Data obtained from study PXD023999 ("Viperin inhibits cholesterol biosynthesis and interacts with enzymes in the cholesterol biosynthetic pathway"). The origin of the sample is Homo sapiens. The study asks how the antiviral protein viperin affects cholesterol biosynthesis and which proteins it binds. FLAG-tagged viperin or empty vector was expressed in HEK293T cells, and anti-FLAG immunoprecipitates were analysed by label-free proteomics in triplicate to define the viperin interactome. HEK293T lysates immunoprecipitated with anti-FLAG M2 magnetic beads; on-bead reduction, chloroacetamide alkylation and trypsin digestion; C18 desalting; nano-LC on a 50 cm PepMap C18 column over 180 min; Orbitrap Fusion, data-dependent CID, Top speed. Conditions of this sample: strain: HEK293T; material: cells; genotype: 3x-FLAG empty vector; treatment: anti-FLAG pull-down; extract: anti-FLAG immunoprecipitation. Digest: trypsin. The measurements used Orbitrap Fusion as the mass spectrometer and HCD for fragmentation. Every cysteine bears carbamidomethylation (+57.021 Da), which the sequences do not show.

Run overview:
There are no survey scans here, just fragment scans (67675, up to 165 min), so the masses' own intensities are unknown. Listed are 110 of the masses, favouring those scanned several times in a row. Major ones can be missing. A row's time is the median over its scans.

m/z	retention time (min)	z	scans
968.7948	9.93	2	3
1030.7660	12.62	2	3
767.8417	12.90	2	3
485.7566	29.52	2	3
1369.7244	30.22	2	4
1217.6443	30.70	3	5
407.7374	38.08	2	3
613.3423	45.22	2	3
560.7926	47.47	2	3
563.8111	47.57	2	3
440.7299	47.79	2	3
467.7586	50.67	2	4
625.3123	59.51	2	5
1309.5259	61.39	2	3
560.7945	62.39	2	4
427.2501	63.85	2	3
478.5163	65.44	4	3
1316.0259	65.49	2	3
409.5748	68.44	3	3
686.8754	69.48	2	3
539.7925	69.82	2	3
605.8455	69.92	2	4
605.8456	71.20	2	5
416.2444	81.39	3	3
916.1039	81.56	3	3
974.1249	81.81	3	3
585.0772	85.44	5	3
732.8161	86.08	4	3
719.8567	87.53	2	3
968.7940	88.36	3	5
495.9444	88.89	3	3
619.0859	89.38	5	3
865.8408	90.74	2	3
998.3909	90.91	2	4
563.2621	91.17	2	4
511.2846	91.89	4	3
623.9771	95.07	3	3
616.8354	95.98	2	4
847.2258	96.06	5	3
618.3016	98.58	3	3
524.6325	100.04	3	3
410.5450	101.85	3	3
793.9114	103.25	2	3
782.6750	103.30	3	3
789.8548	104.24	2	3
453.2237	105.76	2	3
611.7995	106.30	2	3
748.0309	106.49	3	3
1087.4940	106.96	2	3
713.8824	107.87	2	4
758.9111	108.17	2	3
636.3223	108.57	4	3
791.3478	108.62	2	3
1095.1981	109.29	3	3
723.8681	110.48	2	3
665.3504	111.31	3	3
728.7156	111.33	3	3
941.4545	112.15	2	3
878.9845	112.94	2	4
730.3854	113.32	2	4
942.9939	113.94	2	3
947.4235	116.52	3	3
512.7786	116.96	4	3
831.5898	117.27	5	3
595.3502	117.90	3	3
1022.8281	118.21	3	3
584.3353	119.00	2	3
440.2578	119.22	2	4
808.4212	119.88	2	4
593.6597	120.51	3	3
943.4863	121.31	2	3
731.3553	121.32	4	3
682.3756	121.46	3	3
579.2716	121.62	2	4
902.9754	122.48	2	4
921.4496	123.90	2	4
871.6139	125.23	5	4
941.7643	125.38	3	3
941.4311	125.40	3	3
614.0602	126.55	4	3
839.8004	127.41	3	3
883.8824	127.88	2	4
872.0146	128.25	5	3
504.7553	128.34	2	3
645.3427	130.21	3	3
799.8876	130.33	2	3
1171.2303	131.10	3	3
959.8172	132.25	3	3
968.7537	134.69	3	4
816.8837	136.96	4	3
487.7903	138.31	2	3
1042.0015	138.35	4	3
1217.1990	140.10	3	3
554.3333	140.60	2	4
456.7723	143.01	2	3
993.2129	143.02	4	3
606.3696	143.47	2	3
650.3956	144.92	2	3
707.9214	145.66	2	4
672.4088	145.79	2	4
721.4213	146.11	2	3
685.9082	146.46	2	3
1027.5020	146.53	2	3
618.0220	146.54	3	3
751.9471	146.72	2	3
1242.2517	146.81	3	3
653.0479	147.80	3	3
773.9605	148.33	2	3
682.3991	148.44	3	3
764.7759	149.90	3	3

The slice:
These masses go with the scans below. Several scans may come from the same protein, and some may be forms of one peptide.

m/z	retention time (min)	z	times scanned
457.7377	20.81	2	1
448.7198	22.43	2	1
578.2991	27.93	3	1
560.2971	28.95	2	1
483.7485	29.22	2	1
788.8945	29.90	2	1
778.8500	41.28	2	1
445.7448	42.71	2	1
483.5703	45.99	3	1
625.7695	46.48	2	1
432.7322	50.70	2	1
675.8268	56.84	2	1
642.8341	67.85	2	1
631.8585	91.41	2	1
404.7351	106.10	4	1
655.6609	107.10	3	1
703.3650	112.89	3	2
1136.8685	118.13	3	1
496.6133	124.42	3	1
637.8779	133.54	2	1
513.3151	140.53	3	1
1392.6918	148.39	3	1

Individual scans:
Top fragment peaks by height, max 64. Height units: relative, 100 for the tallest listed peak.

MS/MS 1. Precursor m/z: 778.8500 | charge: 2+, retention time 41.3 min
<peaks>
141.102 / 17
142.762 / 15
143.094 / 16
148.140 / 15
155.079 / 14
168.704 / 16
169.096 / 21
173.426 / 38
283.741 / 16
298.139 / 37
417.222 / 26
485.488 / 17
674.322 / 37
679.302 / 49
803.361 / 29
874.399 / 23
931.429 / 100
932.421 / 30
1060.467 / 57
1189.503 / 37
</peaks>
Best match: AGAPAEEGAEAADNQR (prob. 99%)
Protein: Coiled-coil domain-containing protein 8 (CCDC8, Q9H0W5)
Peak assignments:
int(AP-CO)	141.102
int(AP)	169.096
int(PAE)	298.139
y3	417.222
y6	674.322
y13++	679.302
y7	803.361
y8	874.399
y9	931.429
y10	1060.467
y11	1189.503

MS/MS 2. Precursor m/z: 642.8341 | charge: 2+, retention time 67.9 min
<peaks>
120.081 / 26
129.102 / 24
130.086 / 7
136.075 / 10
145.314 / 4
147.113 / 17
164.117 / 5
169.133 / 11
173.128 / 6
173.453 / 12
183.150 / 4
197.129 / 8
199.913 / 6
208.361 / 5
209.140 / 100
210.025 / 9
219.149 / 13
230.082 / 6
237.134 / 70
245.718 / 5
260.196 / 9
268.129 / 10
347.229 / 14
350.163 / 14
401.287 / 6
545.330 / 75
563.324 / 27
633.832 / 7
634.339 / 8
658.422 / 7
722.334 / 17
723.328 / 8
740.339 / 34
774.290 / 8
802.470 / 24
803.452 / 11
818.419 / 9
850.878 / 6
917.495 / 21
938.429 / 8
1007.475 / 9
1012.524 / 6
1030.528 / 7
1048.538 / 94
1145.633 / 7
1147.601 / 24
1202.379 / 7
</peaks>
Best match: HVMDGSLPTSLK (prob. 99%)
Protein: E3 ubiquitin-protein ligase HUWE1 (HUWE1, Q7Z6Z7)
Peak assignments:
y1-H2O	129.102
y1-NH3	130.086
y1	147.113
a2	209.140
b2	237.134
y2	260.196
y3	347.229
b3-H2O	350.163
y5	545.330
prec-H2O++	633.832
prec-H2O++ isotope	634.339
b7-H2O	722.334
b7	740.339
y8	802.470
y9	917.495
y10-H2O	1030.528
y10	1048.538
y11	1147.601

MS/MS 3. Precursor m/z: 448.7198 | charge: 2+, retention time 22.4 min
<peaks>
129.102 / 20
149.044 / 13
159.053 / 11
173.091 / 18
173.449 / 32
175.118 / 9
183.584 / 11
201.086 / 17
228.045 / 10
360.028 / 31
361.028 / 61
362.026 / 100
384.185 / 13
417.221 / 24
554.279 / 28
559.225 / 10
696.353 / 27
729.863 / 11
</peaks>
Best match: AEAAHNQR (prob. 98%)
Protein: Coiled-coil domain-containing protein 8 (CCDC8, Q9H0W5)
Peak assignments:
a2	173.091
y1	175.118
b2	201.086
y3	417.221
y4	554.279
y6	696.353

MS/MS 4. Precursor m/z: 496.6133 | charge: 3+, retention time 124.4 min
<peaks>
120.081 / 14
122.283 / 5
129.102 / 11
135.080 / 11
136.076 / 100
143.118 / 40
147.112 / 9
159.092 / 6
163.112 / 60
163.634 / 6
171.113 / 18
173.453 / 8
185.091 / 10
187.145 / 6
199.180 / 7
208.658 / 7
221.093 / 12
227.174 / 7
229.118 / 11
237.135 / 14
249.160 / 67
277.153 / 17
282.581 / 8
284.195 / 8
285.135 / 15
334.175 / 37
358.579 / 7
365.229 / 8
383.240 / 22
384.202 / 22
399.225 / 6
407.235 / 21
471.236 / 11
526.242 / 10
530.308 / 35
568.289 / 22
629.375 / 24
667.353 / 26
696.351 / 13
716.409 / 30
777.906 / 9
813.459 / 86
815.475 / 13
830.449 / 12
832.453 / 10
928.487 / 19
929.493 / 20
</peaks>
Best match: LYGLLDPSVFHVK (prob. 99%)
Protein: Nucleolar complex protein 4 homolog (NOC4L, Q9BVI4)
Peak assignments:
imm(F)	120.081
y1-H2O	129.102
imm(Y)	136.076
int(GL-CO)	143.118
y1	147.112
int(GL)	171.113
int(PS)	185.091
int(LL-CO)	199.180
int(YG)	221.093
int(LL)	227.174
int(LD)	229.118
int(HV)	237.135
a2	249.160
b2	277.153
int(GLL)	284.195
int(FH)	285.135
b3	334.175
y3-H2O	365.229
y3	383.240
int(VFH)	384.202
int(GLLD)	399.225
y7++	407.235
int(SVFH)	471.236
y4	530.308
int(PSVFH)	568.289
y5	629.375
int(PSVFHV)	667.353
y6	716.409
y7	813.459
y8	928.487
y8 isotope	929.493

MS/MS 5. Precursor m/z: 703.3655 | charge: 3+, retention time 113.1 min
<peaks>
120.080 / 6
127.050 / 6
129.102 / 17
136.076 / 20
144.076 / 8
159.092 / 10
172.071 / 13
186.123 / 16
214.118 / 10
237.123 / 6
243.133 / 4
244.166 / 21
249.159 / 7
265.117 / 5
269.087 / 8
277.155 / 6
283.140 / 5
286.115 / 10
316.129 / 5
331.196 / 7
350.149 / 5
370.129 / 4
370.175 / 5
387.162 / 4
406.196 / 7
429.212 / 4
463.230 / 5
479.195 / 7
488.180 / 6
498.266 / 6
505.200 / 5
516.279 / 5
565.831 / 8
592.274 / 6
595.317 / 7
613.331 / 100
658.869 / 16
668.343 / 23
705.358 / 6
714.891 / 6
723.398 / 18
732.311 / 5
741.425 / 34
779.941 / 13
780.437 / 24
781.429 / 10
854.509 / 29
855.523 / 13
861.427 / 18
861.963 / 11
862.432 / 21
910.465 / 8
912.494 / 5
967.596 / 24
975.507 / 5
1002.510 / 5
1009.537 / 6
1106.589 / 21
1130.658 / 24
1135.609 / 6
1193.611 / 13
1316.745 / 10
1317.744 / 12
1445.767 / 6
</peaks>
Best match: LEKELQSSSEQNTFLINK (prob. 45%)
Protein: Centrosomal protein of 83 kDa (CEP83, Q9Y592), if the peptide is right
Peak assignments:
imm(F)	120.080
y1-H2O	129.102
b2	243.133
y4++	244.166
b6-H2O	723.398
b6	741.425
b9	1002.510
y9	1106.589
y10	1193.611

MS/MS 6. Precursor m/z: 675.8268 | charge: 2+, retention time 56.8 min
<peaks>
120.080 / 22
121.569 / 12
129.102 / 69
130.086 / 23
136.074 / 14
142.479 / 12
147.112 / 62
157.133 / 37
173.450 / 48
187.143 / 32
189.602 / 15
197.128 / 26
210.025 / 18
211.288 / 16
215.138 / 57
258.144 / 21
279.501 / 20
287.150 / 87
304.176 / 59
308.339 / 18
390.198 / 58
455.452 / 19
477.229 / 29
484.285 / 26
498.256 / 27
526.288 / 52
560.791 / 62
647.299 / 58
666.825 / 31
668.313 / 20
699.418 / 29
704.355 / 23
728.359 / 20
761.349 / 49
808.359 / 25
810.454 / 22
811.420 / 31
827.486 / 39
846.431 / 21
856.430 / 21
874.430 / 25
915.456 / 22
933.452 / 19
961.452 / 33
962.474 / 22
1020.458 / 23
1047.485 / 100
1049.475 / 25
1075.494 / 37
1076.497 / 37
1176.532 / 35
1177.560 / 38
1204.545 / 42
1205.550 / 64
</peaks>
Best match: FRPMDNLSGGEK (prob. 99%)
Protein: Structural maintenance of chromosomes protein 1A (SMC1A, Q14683)
Peak assignments:
imm(F)	120.080
y1-H2O	129.102
y1-NH3	130.086
y1	147.112
y2-H2O	258.144
b2-NH3	287.150
b2	304.176
y4	390.198
y5	477.229
b5	647.299
prec-H2O++	666.825
y7	704.355
a7	846.431
b7	874.430
b8	961.452
y10	1047.485
b10	1075.494
b10 isotope	1076.497
b11	1204.545

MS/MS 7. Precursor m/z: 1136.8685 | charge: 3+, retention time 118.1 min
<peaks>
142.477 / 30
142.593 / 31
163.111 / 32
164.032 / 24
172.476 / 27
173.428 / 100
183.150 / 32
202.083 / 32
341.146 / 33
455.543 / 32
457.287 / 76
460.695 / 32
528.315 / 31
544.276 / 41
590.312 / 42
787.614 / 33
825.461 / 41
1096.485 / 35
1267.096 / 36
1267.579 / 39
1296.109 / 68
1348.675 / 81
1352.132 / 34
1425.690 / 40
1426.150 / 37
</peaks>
Best match: NSSAQAFLGPEN[Deamidated]PEEPYLDGINYNCVAPGKR (prob. 45%)
Protein: Structural maintenance of chromosomes protein 1A (SMC1A, Q14683), if the peptide is right
Peak assignments:
b2	202.083
y4	457.287
y5	528.315
y22++	1267.096
y12	1348.675
y24++	1352.132
y25++	1425.690

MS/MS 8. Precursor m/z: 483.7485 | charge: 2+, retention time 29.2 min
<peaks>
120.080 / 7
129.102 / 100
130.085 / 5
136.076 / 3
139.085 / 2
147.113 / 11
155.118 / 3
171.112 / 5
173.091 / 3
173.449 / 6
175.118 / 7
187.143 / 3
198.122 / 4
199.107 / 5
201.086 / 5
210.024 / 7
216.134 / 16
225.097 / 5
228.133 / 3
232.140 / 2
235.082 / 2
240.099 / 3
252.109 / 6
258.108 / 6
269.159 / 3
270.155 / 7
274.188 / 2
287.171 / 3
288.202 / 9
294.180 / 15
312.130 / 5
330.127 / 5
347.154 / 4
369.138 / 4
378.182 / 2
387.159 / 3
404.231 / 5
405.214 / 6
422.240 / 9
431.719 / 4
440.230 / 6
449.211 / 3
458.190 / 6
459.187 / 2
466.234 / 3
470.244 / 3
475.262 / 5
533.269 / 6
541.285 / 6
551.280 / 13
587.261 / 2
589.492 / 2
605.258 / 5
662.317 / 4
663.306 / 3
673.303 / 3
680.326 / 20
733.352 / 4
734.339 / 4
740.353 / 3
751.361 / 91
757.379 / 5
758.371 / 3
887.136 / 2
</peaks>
Best match: SKAEEQFK (prob. 99%)
Protein: THO complex subunit 3 (THOC3, Q96J01)
Peak assignments:
imm(F)	120.080
y1-H2O	129.102
y1-NH3	130.085
y1	147.113
int(AE-CO)	173.091
b2-H2O	198.122
b2-NH3	199.107
int(AE)	201.086
b2	216.134
int(EQ-H2O)	240.099
int(EQ)	258.108
b3-H2O	269.159
b3	287.171
y2	294.180
int(AEE)	330.127
y3-H2O	404.231
y3-NH3	405.214
y3	422.240
y7-NH3++	431.719
y7++	440.230
int(AEEQ)	458.190
y4-H2O	533.269
y4	551.280
y5-H2O	662.317
y5-NH3	663.306
y5	680.326
y6-H2O	733.352
y6-NH3	734.339
y6	751.361

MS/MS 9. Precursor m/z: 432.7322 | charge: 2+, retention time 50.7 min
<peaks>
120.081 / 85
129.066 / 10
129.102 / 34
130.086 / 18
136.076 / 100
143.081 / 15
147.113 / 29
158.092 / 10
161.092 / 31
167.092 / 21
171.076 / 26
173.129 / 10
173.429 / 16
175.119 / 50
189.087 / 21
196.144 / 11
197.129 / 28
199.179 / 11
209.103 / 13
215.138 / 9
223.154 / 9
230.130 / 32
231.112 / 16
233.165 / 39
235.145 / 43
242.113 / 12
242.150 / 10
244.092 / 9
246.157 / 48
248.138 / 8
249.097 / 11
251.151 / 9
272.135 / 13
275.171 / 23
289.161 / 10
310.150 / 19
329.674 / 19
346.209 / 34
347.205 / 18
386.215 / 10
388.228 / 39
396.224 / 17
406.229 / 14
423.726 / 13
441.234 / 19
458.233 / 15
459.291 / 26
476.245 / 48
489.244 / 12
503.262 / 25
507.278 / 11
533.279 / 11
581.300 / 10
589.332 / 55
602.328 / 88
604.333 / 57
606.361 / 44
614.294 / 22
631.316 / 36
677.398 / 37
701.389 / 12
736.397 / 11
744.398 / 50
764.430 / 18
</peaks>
Best match: QFIETAR (prob. 99%)
Protein: Exocyst complex component 8 (EXOC8, Q8IYI6)
Peak assignments:
imm(F)	120.081
y1-NH3	158.092
y1	175.119
y2	246.157
a2	248.138
y3	347.205
prec-H2O++	423.726
y4-H2O	458.233
y4	476.245
y5	589.332
y6	736.397
Looks chimeric with: TSAFIAGAK (2+, m/z 433.24): y1 147.113, b2 189.087, y3 275.171, y4 346.209, y5 459.291, y6 606.361, y7 677.398, y8 764.430

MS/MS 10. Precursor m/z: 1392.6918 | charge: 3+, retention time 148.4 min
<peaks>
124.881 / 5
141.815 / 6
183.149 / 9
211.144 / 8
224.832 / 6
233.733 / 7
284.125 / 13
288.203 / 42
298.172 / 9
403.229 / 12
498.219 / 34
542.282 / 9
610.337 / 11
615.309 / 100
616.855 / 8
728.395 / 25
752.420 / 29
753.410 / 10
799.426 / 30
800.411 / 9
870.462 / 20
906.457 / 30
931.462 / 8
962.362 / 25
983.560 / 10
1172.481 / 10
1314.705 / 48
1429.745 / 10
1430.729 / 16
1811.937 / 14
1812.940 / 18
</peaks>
Best match: GILEEPLPSTSSEEEDPLAGISLPEGVDPSFLAALPDDIR (prob. 90%)
Protein: E3 ubiquitin-protein ligase HUWE1 (HUWE1, Q7Z6Z7)
Peak assignments:
int(PL-CO)	183.149
int(PL)	211.144
int(PEG)	284.125
y2	288.203
y3	403.229
int(PEGVD)	498.219
b5	542.282
y5	615.309
y6	728.395
b7	752.420
y7	799.426
y8	870.462
y17++	906.457
y9	983.560
y12	1314.705
y13	1429.745
y17	1811.937
y17 isotope	1812.940

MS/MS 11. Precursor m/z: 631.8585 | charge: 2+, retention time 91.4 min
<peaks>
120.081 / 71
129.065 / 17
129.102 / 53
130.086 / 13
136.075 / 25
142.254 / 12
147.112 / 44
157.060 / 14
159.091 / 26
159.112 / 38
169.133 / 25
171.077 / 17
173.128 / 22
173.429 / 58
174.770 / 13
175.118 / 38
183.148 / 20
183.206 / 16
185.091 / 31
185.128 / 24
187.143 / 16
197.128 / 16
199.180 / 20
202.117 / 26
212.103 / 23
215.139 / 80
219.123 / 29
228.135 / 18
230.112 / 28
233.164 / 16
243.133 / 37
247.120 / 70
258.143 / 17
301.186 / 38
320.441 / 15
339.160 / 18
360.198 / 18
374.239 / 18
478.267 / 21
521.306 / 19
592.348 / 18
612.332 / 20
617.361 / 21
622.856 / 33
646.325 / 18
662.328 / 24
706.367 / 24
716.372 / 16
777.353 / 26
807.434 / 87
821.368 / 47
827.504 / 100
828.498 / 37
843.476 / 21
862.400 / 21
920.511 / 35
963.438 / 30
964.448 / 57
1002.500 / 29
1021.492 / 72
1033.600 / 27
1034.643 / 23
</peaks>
Best match: QTLLTNAFVQK (prob. 99%)
Protein: Kinetochore-associated protein 1 (KNTC1, P50748)
Peak assignments:
imm(F)	120.081
y1-H2O	129.102
y1-NH3	130.086
y1	147.112
a2	202.117
b2-H2O	212.103
b2	230.112
y2-NH3	258.143
y3	374.239
y4	521.306
y5	592.348
prec-H2O++	622.856
y7	807.434
y8	920.511
y9	1033.600

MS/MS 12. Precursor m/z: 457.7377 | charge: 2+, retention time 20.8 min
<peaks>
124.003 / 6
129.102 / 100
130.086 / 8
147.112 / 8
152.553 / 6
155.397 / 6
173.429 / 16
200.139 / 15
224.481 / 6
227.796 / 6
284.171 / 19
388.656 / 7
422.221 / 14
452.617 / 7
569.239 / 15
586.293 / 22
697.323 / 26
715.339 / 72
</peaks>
Best match: AKENTSHK (prob. 99%)
Protein: Structural maintenance of chromosomes protein 1A (SMC1A, Q14683)
Peak assignments:
y1-H2O	129.102
y1-NH3	130.086
y1	147.112
b2	200.139
y2	284.171
y7++	422.221
y5	586.293
y6-H2O	697.323
y6	715.339

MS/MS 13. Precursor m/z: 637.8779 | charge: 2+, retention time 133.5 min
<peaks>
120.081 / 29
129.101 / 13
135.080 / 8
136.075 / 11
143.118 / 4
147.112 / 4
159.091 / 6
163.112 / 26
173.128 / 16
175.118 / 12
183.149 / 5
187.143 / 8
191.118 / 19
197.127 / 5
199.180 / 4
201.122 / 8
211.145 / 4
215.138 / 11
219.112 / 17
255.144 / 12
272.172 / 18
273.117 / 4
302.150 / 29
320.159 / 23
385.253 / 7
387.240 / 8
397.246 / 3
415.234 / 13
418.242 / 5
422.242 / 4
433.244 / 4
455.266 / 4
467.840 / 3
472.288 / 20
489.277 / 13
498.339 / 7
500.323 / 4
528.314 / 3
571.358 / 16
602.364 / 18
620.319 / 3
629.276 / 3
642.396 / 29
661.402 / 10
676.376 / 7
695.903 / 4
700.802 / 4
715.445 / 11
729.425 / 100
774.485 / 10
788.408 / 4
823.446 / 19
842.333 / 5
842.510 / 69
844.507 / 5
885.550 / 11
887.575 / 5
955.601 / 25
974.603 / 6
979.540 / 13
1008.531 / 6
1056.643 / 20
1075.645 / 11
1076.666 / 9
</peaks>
Best match: AFTLLSAVSLPR (prob. 99%)
Protein: Nucleolar complex protein 4 homolog (NOC4L, Q9BVI4)
Peak assignments:
imm(F)	120.081
int(LS-CO)	173.128
y1	175.118
int(LP-CO)	183.149
int(TL-CO)	187.143
a2	191.118
int(TL-H2O)	197.127
int(LS)	201.122
int(LP)	211.145
int(TL)	215.138
b2	219.112
y2-NH3	255.144
y2	272.172
b3-H2O	302.150
b3	320.159
y3	385.253
int(VSLP)	397.246
b4-H2O	415.234
b4	433.244
y4-NH3	455.266
y4	472.288
b5-H2O	528.314
y5	571.358
y11++	602.364
y6	642.396
y7	729.425
y8	842.510
y9	955.601
y10	1056.643

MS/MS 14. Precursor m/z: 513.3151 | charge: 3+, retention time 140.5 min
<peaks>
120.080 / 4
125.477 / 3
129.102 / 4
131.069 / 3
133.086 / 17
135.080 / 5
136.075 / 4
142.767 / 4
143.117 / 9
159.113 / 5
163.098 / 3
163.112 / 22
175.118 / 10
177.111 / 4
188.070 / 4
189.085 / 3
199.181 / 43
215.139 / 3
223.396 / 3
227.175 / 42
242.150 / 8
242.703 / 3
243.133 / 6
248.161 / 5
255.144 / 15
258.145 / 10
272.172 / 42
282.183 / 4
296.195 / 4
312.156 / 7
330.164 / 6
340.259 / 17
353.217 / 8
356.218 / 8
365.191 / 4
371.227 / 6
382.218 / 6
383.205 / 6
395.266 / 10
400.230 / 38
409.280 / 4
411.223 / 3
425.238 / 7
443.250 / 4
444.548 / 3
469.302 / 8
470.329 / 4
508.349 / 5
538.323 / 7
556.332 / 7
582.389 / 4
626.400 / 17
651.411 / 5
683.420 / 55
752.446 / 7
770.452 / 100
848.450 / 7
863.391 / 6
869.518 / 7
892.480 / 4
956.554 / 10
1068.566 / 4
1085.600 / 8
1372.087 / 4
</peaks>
Best match: LLLLESVSGLLQPR (prob. 99%)
Protein: Proline-, glutamic acid- and leucine-rich protein 1 (PELP1, Q8IZL8)
Peak assignments:
y1	175.118
a2	199.181
int(LE-CO)	215.139
b2	227.175
int(LQ)	242.150
int(LE)	243.133
y2-NH3	255.144
int(SGL)	258.145
y2	272.172
int(LES-H2O)	312.156
int(LES)	330.164
b3	340.259
int(LLE)	356.218
int(SGLL)	371.227
y3-H2O	382.218
y3-NH3	383.205
y3	400.230
int(LLES)	443.250
int(LLLE)	469.302
b5	582.389
y5	626.400
b6-H2O	651.411
y6	683.420
y7-H2O	752.446
y7	770.452
y8	869.518
y9	956.554
y10-NH3	1068.566
y10	1085.600

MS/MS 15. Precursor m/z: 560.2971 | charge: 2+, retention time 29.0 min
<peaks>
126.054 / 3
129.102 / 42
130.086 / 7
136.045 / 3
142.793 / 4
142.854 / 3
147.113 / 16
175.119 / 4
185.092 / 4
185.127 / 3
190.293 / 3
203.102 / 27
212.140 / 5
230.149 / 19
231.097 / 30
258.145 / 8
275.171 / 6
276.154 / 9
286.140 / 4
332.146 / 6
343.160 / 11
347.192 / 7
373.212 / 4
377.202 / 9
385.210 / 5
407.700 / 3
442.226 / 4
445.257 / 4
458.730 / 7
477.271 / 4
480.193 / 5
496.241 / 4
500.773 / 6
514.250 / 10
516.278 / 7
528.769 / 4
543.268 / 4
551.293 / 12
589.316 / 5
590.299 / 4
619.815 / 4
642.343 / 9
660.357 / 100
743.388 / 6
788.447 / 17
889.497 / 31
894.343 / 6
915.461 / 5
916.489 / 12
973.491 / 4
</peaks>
Best match: TETKPSVTEK (prob. 99%)
Protein: Microtubule-associated protein 1B (MAP1B, P46821)
Peak assignments:
y1-H2O	129.102
y1-NH3	130.086
y1	147.113
int(PS)	185.092
a2	203.102
int(TK-H2O)	212.140
int(TK)	230.149
b2	231.097
y2-H2O	258.145
y2	276.154
b3	332.146
y3	377.202
int(PSVT)	385.210
b4-H2O	442.226
y8++	445.257
y9-H2O++	500.773
int(PSVTE)	514.250
prec-H2O++	551.293
y6-H2O	642.343
y6	660.357
b7	743.388
y7	788.447
y8	889.497
b9	973.491

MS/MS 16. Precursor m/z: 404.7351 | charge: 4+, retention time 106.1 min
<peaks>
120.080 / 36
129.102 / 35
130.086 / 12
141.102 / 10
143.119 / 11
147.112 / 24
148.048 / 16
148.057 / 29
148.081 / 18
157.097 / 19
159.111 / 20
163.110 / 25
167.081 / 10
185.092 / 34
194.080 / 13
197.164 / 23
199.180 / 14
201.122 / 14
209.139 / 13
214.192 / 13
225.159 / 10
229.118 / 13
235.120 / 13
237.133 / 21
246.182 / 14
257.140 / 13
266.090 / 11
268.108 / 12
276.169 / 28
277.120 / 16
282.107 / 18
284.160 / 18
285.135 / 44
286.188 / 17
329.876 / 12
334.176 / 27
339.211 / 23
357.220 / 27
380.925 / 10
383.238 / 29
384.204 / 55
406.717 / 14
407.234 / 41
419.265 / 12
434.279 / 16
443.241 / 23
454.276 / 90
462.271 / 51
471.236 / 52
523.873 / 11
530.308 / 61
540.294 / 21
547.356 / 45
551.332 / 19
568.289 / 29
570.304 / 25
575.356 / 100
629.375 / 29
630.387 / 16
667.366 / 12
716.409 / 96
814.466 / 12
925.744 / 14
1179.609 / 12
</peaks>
Compared with scan 4, this peptide measures about 128.09 Da heavier. Shared peaks include that scan's y1, y3, y4, y5, y6 and y7++. Shifted by that mass: that scan's b3 to 462.271 (b4 here).
Best match: KLYGLLDPSVFHVK (prob. 99%)
Protein: Nucleolar complex protein 4 homolog (NOC4L, Q9BVI4)
Peak assignments:
imm(F)	120.080
y1-H2O	129.102
y1-NH3	130.086
y1	147.112
a2	214.192
b2-NH3	225.159
y2	246.182
y4-NH3++	257.140
int(PSV)	284.160
int(LYG)	334.176
y3	383.238
int(VFH)	384.204
y7++	407.234
a4	434.279
b4	462.271
int(SVFH)	471.236
y4	530.308
a5	547.356
int(PSVFH)	568.289
b5	575.356
y5	629.375
y6	716.409

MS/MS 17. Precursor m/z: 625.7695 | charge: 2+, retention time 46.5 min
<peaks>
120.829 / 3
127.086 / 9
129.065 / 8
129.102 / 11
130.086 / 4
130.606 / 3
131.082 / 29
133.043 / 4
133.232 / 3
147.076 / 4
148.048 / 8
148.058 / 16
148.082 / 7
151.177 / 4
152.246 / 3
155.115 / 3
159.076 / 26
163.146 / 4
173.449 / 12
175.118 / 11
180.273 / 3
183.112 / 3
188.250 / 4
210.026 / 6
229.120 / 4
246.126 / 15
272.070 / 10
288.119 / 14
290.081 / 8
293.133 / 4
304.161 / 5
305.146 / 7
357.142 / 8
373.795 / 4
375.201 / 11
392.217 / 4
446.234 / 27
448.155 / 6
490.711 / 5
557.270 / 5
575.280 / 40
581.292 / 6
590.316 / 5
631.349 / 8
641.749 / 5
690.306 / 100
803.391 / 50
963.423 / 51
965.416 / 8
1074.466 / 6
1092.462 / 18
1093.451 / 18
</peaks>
Best match: SAECIDEAAER (prob. 99%)
Protein: Xaa-Arg dipeptidase (PM20D2, Q8IYS1)
Peak assignments:
a2	131.082
imm(C(cam))	133.043
b2	159.076
y1	175.118
int(ID)	229.120
int(EC-H2O)	272.070
b3	288.119
int(EC)	290.081
y2	304.161
y3	375.201
y4	446.234
b4	448.155
y5-H2O	557.270
y5	575.280
y6	690.306
y7	803.391
y8	963.423
y9	1092.462

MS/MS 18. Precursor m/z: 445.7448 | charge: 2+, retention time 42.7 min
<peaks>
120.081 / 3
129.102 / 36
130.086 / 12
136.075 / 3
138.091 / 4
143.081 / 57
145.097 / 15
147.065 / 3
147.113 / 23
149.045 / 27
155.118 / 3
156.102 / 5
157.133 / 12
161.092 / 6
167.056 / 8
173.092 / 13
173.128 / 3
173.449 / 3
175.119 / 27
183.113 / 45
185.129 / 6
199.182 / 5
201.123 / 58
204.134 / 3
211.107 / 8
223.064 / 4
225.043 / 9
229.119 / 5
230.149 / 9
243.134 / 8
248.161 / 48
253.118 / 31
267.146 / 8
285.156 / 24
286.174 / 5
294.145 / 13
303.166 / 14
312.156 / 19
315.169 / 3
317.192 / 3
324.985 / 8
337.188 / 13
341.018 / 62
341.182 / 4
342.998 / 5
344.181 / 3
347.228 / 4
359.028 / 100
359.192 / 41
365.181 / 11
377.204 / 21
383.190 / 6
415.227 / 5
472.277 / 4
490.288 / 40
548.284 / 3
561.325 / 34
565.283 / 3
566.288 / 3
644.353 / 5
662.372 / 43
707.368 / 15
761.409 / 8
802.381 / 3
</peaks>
Best match: EVTAIETK (prob. 99%)
Protein: Structural maintenance of chromosomes protein 1A (SMC1A, Q14683)
Peak assignments:
y1-H2O	129.102
y1-NH3	130.086
y1	147.113
a2	201.123
b2-H2O	211.107
b2	229.119
y2-H2O	230.149
y2	248.161
b3-H2O	312.156
int(IET)	344.181
y3-H2O	359.192
y3	377.204
b4-H2O	383.190
y4-H2O	472.277
y4	490.288
y5	561.325
y6	662.372

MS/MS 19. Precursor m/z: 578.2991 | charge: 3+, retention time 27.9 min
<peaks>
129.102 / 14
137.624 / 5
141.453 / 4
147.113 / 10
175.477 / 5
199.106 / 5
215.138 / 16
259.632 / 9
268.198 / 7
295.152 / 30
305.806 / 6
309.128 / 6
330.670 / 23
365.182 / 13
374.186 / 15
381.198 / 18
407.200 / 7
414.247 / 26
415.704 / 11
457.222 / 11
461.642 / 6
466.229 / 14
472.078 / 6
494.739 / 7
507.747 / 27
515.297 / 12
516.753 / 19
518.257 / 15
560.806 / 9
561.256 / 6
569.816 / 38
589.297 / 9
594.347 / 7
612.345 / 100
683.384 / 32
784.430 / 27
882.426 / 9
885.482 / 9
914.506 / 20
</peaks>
Best match: RSHHAASTTTAPTPAAR (prob. 99%)
Protein: E3 ubiquitin-protein ligase HUWE1 (HUWE1, Q7Z6Z7)
Peak assignments:
b4++	259.632
b5++	295.152
b6++	330.670
b7-H2O++	365.182
b7++	374.186
b3	381.198
y4	414.247
b8-H2O++	415.704
b9-H2O++	466.229
y5	515.297
b10-H2O++	516.753
b4	518.257
b5	589.297
y6	612.345
y7	683.384
y8	784.430
y9	885.482

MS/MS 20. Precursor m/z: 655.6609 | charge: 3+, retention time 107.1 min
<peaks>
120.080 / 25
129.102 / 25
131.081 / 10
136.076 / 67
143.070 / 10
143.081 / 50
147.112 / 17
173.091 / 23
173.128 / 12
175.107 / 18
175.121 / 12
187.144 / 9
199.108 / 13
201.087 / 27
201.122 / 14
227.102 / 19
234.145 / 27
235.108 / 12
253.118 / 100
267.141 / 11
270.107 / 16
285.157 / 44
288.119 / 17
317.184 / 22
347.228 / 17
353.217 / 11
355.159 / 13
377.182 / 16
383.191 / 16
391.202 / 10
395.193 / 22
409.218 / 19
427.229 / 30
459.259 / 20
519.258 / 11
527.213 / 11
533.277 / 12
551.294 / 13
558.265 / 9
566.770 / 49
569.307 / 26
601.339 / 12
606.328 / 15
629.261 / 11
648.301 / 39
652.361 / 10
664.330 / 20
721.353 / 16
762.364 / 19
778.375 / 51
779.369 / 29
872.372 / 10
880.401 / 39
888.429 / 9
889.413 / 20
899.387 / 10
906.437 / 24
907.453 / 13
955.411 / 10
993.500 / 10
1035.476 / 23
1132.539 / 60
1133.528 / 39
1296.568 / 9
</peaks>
Best match: AESLIGVYPEQGDCVISK (prob. 99%)
Protein: Structural maintenance of chromosomes protein 1A (SMC1A, Q14683)
Peak assignments:
y1-H2O	129.102
imm(Y)	136.076
y1	147.112
a2	173.091
b2	201.087
y2	234.145
b3-H2O	270.107
b3	288.119
y3	347.228
int(PEQ)	355.159
b4-H2O	383.191
int(PEQGD)	527.213
y10++	566.770
y5	606.328
y11++	648.301
b7-H2O	652.361
y6	721.353
y7	778.375
y8-H2O	888.429
y8-NH3	889.413
y8	906.437
y9	1035.476
y10	1132.539

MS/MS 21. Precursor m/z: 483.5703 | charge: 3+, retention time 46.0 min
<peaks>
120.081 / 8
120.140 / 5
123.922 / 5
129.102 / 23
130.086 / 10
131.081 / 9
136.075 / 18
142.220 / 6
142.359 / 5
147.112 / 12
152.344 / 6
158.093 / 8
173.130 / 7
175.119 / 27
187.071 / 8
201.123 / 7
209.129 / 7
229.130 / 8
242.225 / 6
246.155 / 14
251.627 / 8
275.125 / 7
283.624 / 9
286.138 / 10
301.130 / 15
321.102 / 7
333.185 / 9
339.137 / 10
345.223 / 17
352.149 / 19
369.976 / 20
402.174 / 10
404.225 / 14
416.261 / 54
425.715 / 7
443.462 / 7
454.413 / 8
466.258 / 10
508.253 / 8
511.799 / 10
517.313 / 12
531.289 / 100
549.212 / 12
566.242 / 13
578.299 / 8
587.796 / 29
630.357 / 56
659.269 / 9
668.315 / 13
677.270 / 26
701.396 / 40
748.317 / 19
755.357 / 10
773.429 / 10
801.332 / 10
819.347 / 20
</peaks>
Best match: YHTM[Oxidation]QAAVDAVAR (prob. 99%)
Protein: Nucleolar complex protein 4 homolog (NOC4L, Q9BVI4)
Peak assignments:
imm(Y)	136.075
y1-NH3	158.093
y1	175.119
int(DA)	187.071
y2-NH3	229.130
y2	246.155
int(AVD)	286.138
b2	301.130
b5++	339.137
y3	345.223
b3	402.174
y4	416.261
y5	531.289
b4	549.212
y6	630.357
b5-H2O	659.269
b5	677.270
y7	701.396
b6	748.317
b7-H2O	801.332
b7	819.347

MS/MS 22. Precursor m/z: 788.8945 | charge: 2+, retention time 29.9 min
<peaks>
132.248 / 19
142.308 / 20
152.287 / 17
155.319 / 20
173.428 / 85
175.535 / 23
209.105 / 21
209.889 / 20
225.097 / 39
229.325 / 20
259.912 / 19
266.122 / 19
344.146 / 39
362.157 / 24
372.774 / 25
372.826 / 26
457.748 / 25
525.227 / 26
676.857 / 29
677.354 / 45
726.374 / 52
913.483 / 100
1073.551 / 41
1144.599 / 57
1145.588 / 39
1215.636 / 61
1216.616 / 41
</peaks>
Best match: SHHAASTTTAPTPAAR (prob. 90%)
Protein: E3 ubiquitin-protein ligase HUWE1 (HUWE1, Q7Z6Z7)
Peak assignments:
b2	225.097
b3-H2O	344.146
b3	362.157
y14++	676.857
y14++ isotope	677.354
y11	1073.551
y12	1144.599
y13	1215.636

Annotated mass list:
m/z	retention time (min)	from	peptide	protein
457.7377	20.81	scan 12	AKENTSHK	SMC1A
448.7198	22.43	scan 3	AEAAHNQR	CCDC8
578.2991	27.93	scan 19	RSHHAASTTTAPTPAAR	HUWE1
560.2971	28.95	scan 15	TETKPSVTEK	MAP1B
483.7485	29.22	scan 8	SKAEEQFK	THOC3
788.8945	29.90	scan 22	SHHAASTTTAPTPAAR	HUWE1
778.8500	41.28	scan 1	AGAPAEEGAEAADNQR	CCDC8
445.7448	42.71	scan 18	EVTAIETK	SMC1A
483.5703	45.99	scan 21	YHTM[Oxidation]QAAVDAVAR	NOC4L
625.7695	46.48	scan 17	SAECIDEAAER	PM20D2
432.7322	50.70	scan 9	QFIETAR	EXOC8
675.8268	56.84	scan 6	FRPMDNLSGGEK	SMC1A
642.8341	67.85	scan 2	HVMDGSLPTSLK	HUWE1
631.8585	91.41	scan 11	QTLLTNAFVQK	KNTC1
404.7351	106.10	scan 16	KLYGLLDPSVFHVK	NOC4L
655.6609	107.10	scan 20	AESLIGVYPEQGDCVISK	SMC1A
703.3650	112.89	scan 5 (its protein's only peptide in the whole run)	LEKELQSSSEQNTFLINK (only a guess)	CEP83, if the peptide is right (rests on one peptide)
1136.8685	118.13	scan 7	NSSAQAFLGPEN[Deamidated]PEEPYLDGINYNCVAPGKR (only a guess)	SMC1A, if the peptide is right
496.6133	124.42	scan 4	LYGLLDPSVFHVK	NOC4L
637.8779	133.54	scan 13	AFTLLSAVSLPR	NOC4L
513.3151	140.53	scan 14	LLLLESVSGLLQPR	PELP1
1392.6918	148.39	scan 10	GILEEPLPSTSSEEEDPLAGISLPEGVDPSFLAALPDDIR	HUWE1

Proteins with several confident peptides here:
- Scans 1 and 3: 2 peptides of Coiled-coil domain-containing protein 8 (CCDC8, Q9H0W5). These scans cover residues 345-360 and 438-445 of its 538 residues.
- Scans 2, 10, 19 and 22: 4 peptides of E3 ubiquitin-protein ligase HUWE1 (HUWE1, Q7Z6Z7). These scans cover residues 530-541, 1083-1099 and 2942-2981 of its 4374 residues.
- Scans 4, 13, 16 and 21: 4 peptides of Nucleolar complex protein 4 homolog (NOC4L, Q9BVI4). These scans cover residues 182-194, 210-221 and 329-342 of its 516 residues.
- Scans 6, 12, 18 and 20: 4 peptides of Structural maintenance of chromosomes protein 1A (SMC1A, Q14683). These scans cover residues 301-308, 911-918, 1122-1133 and 1197-1214 of its 1233 residues. Scan 7 may belong here too.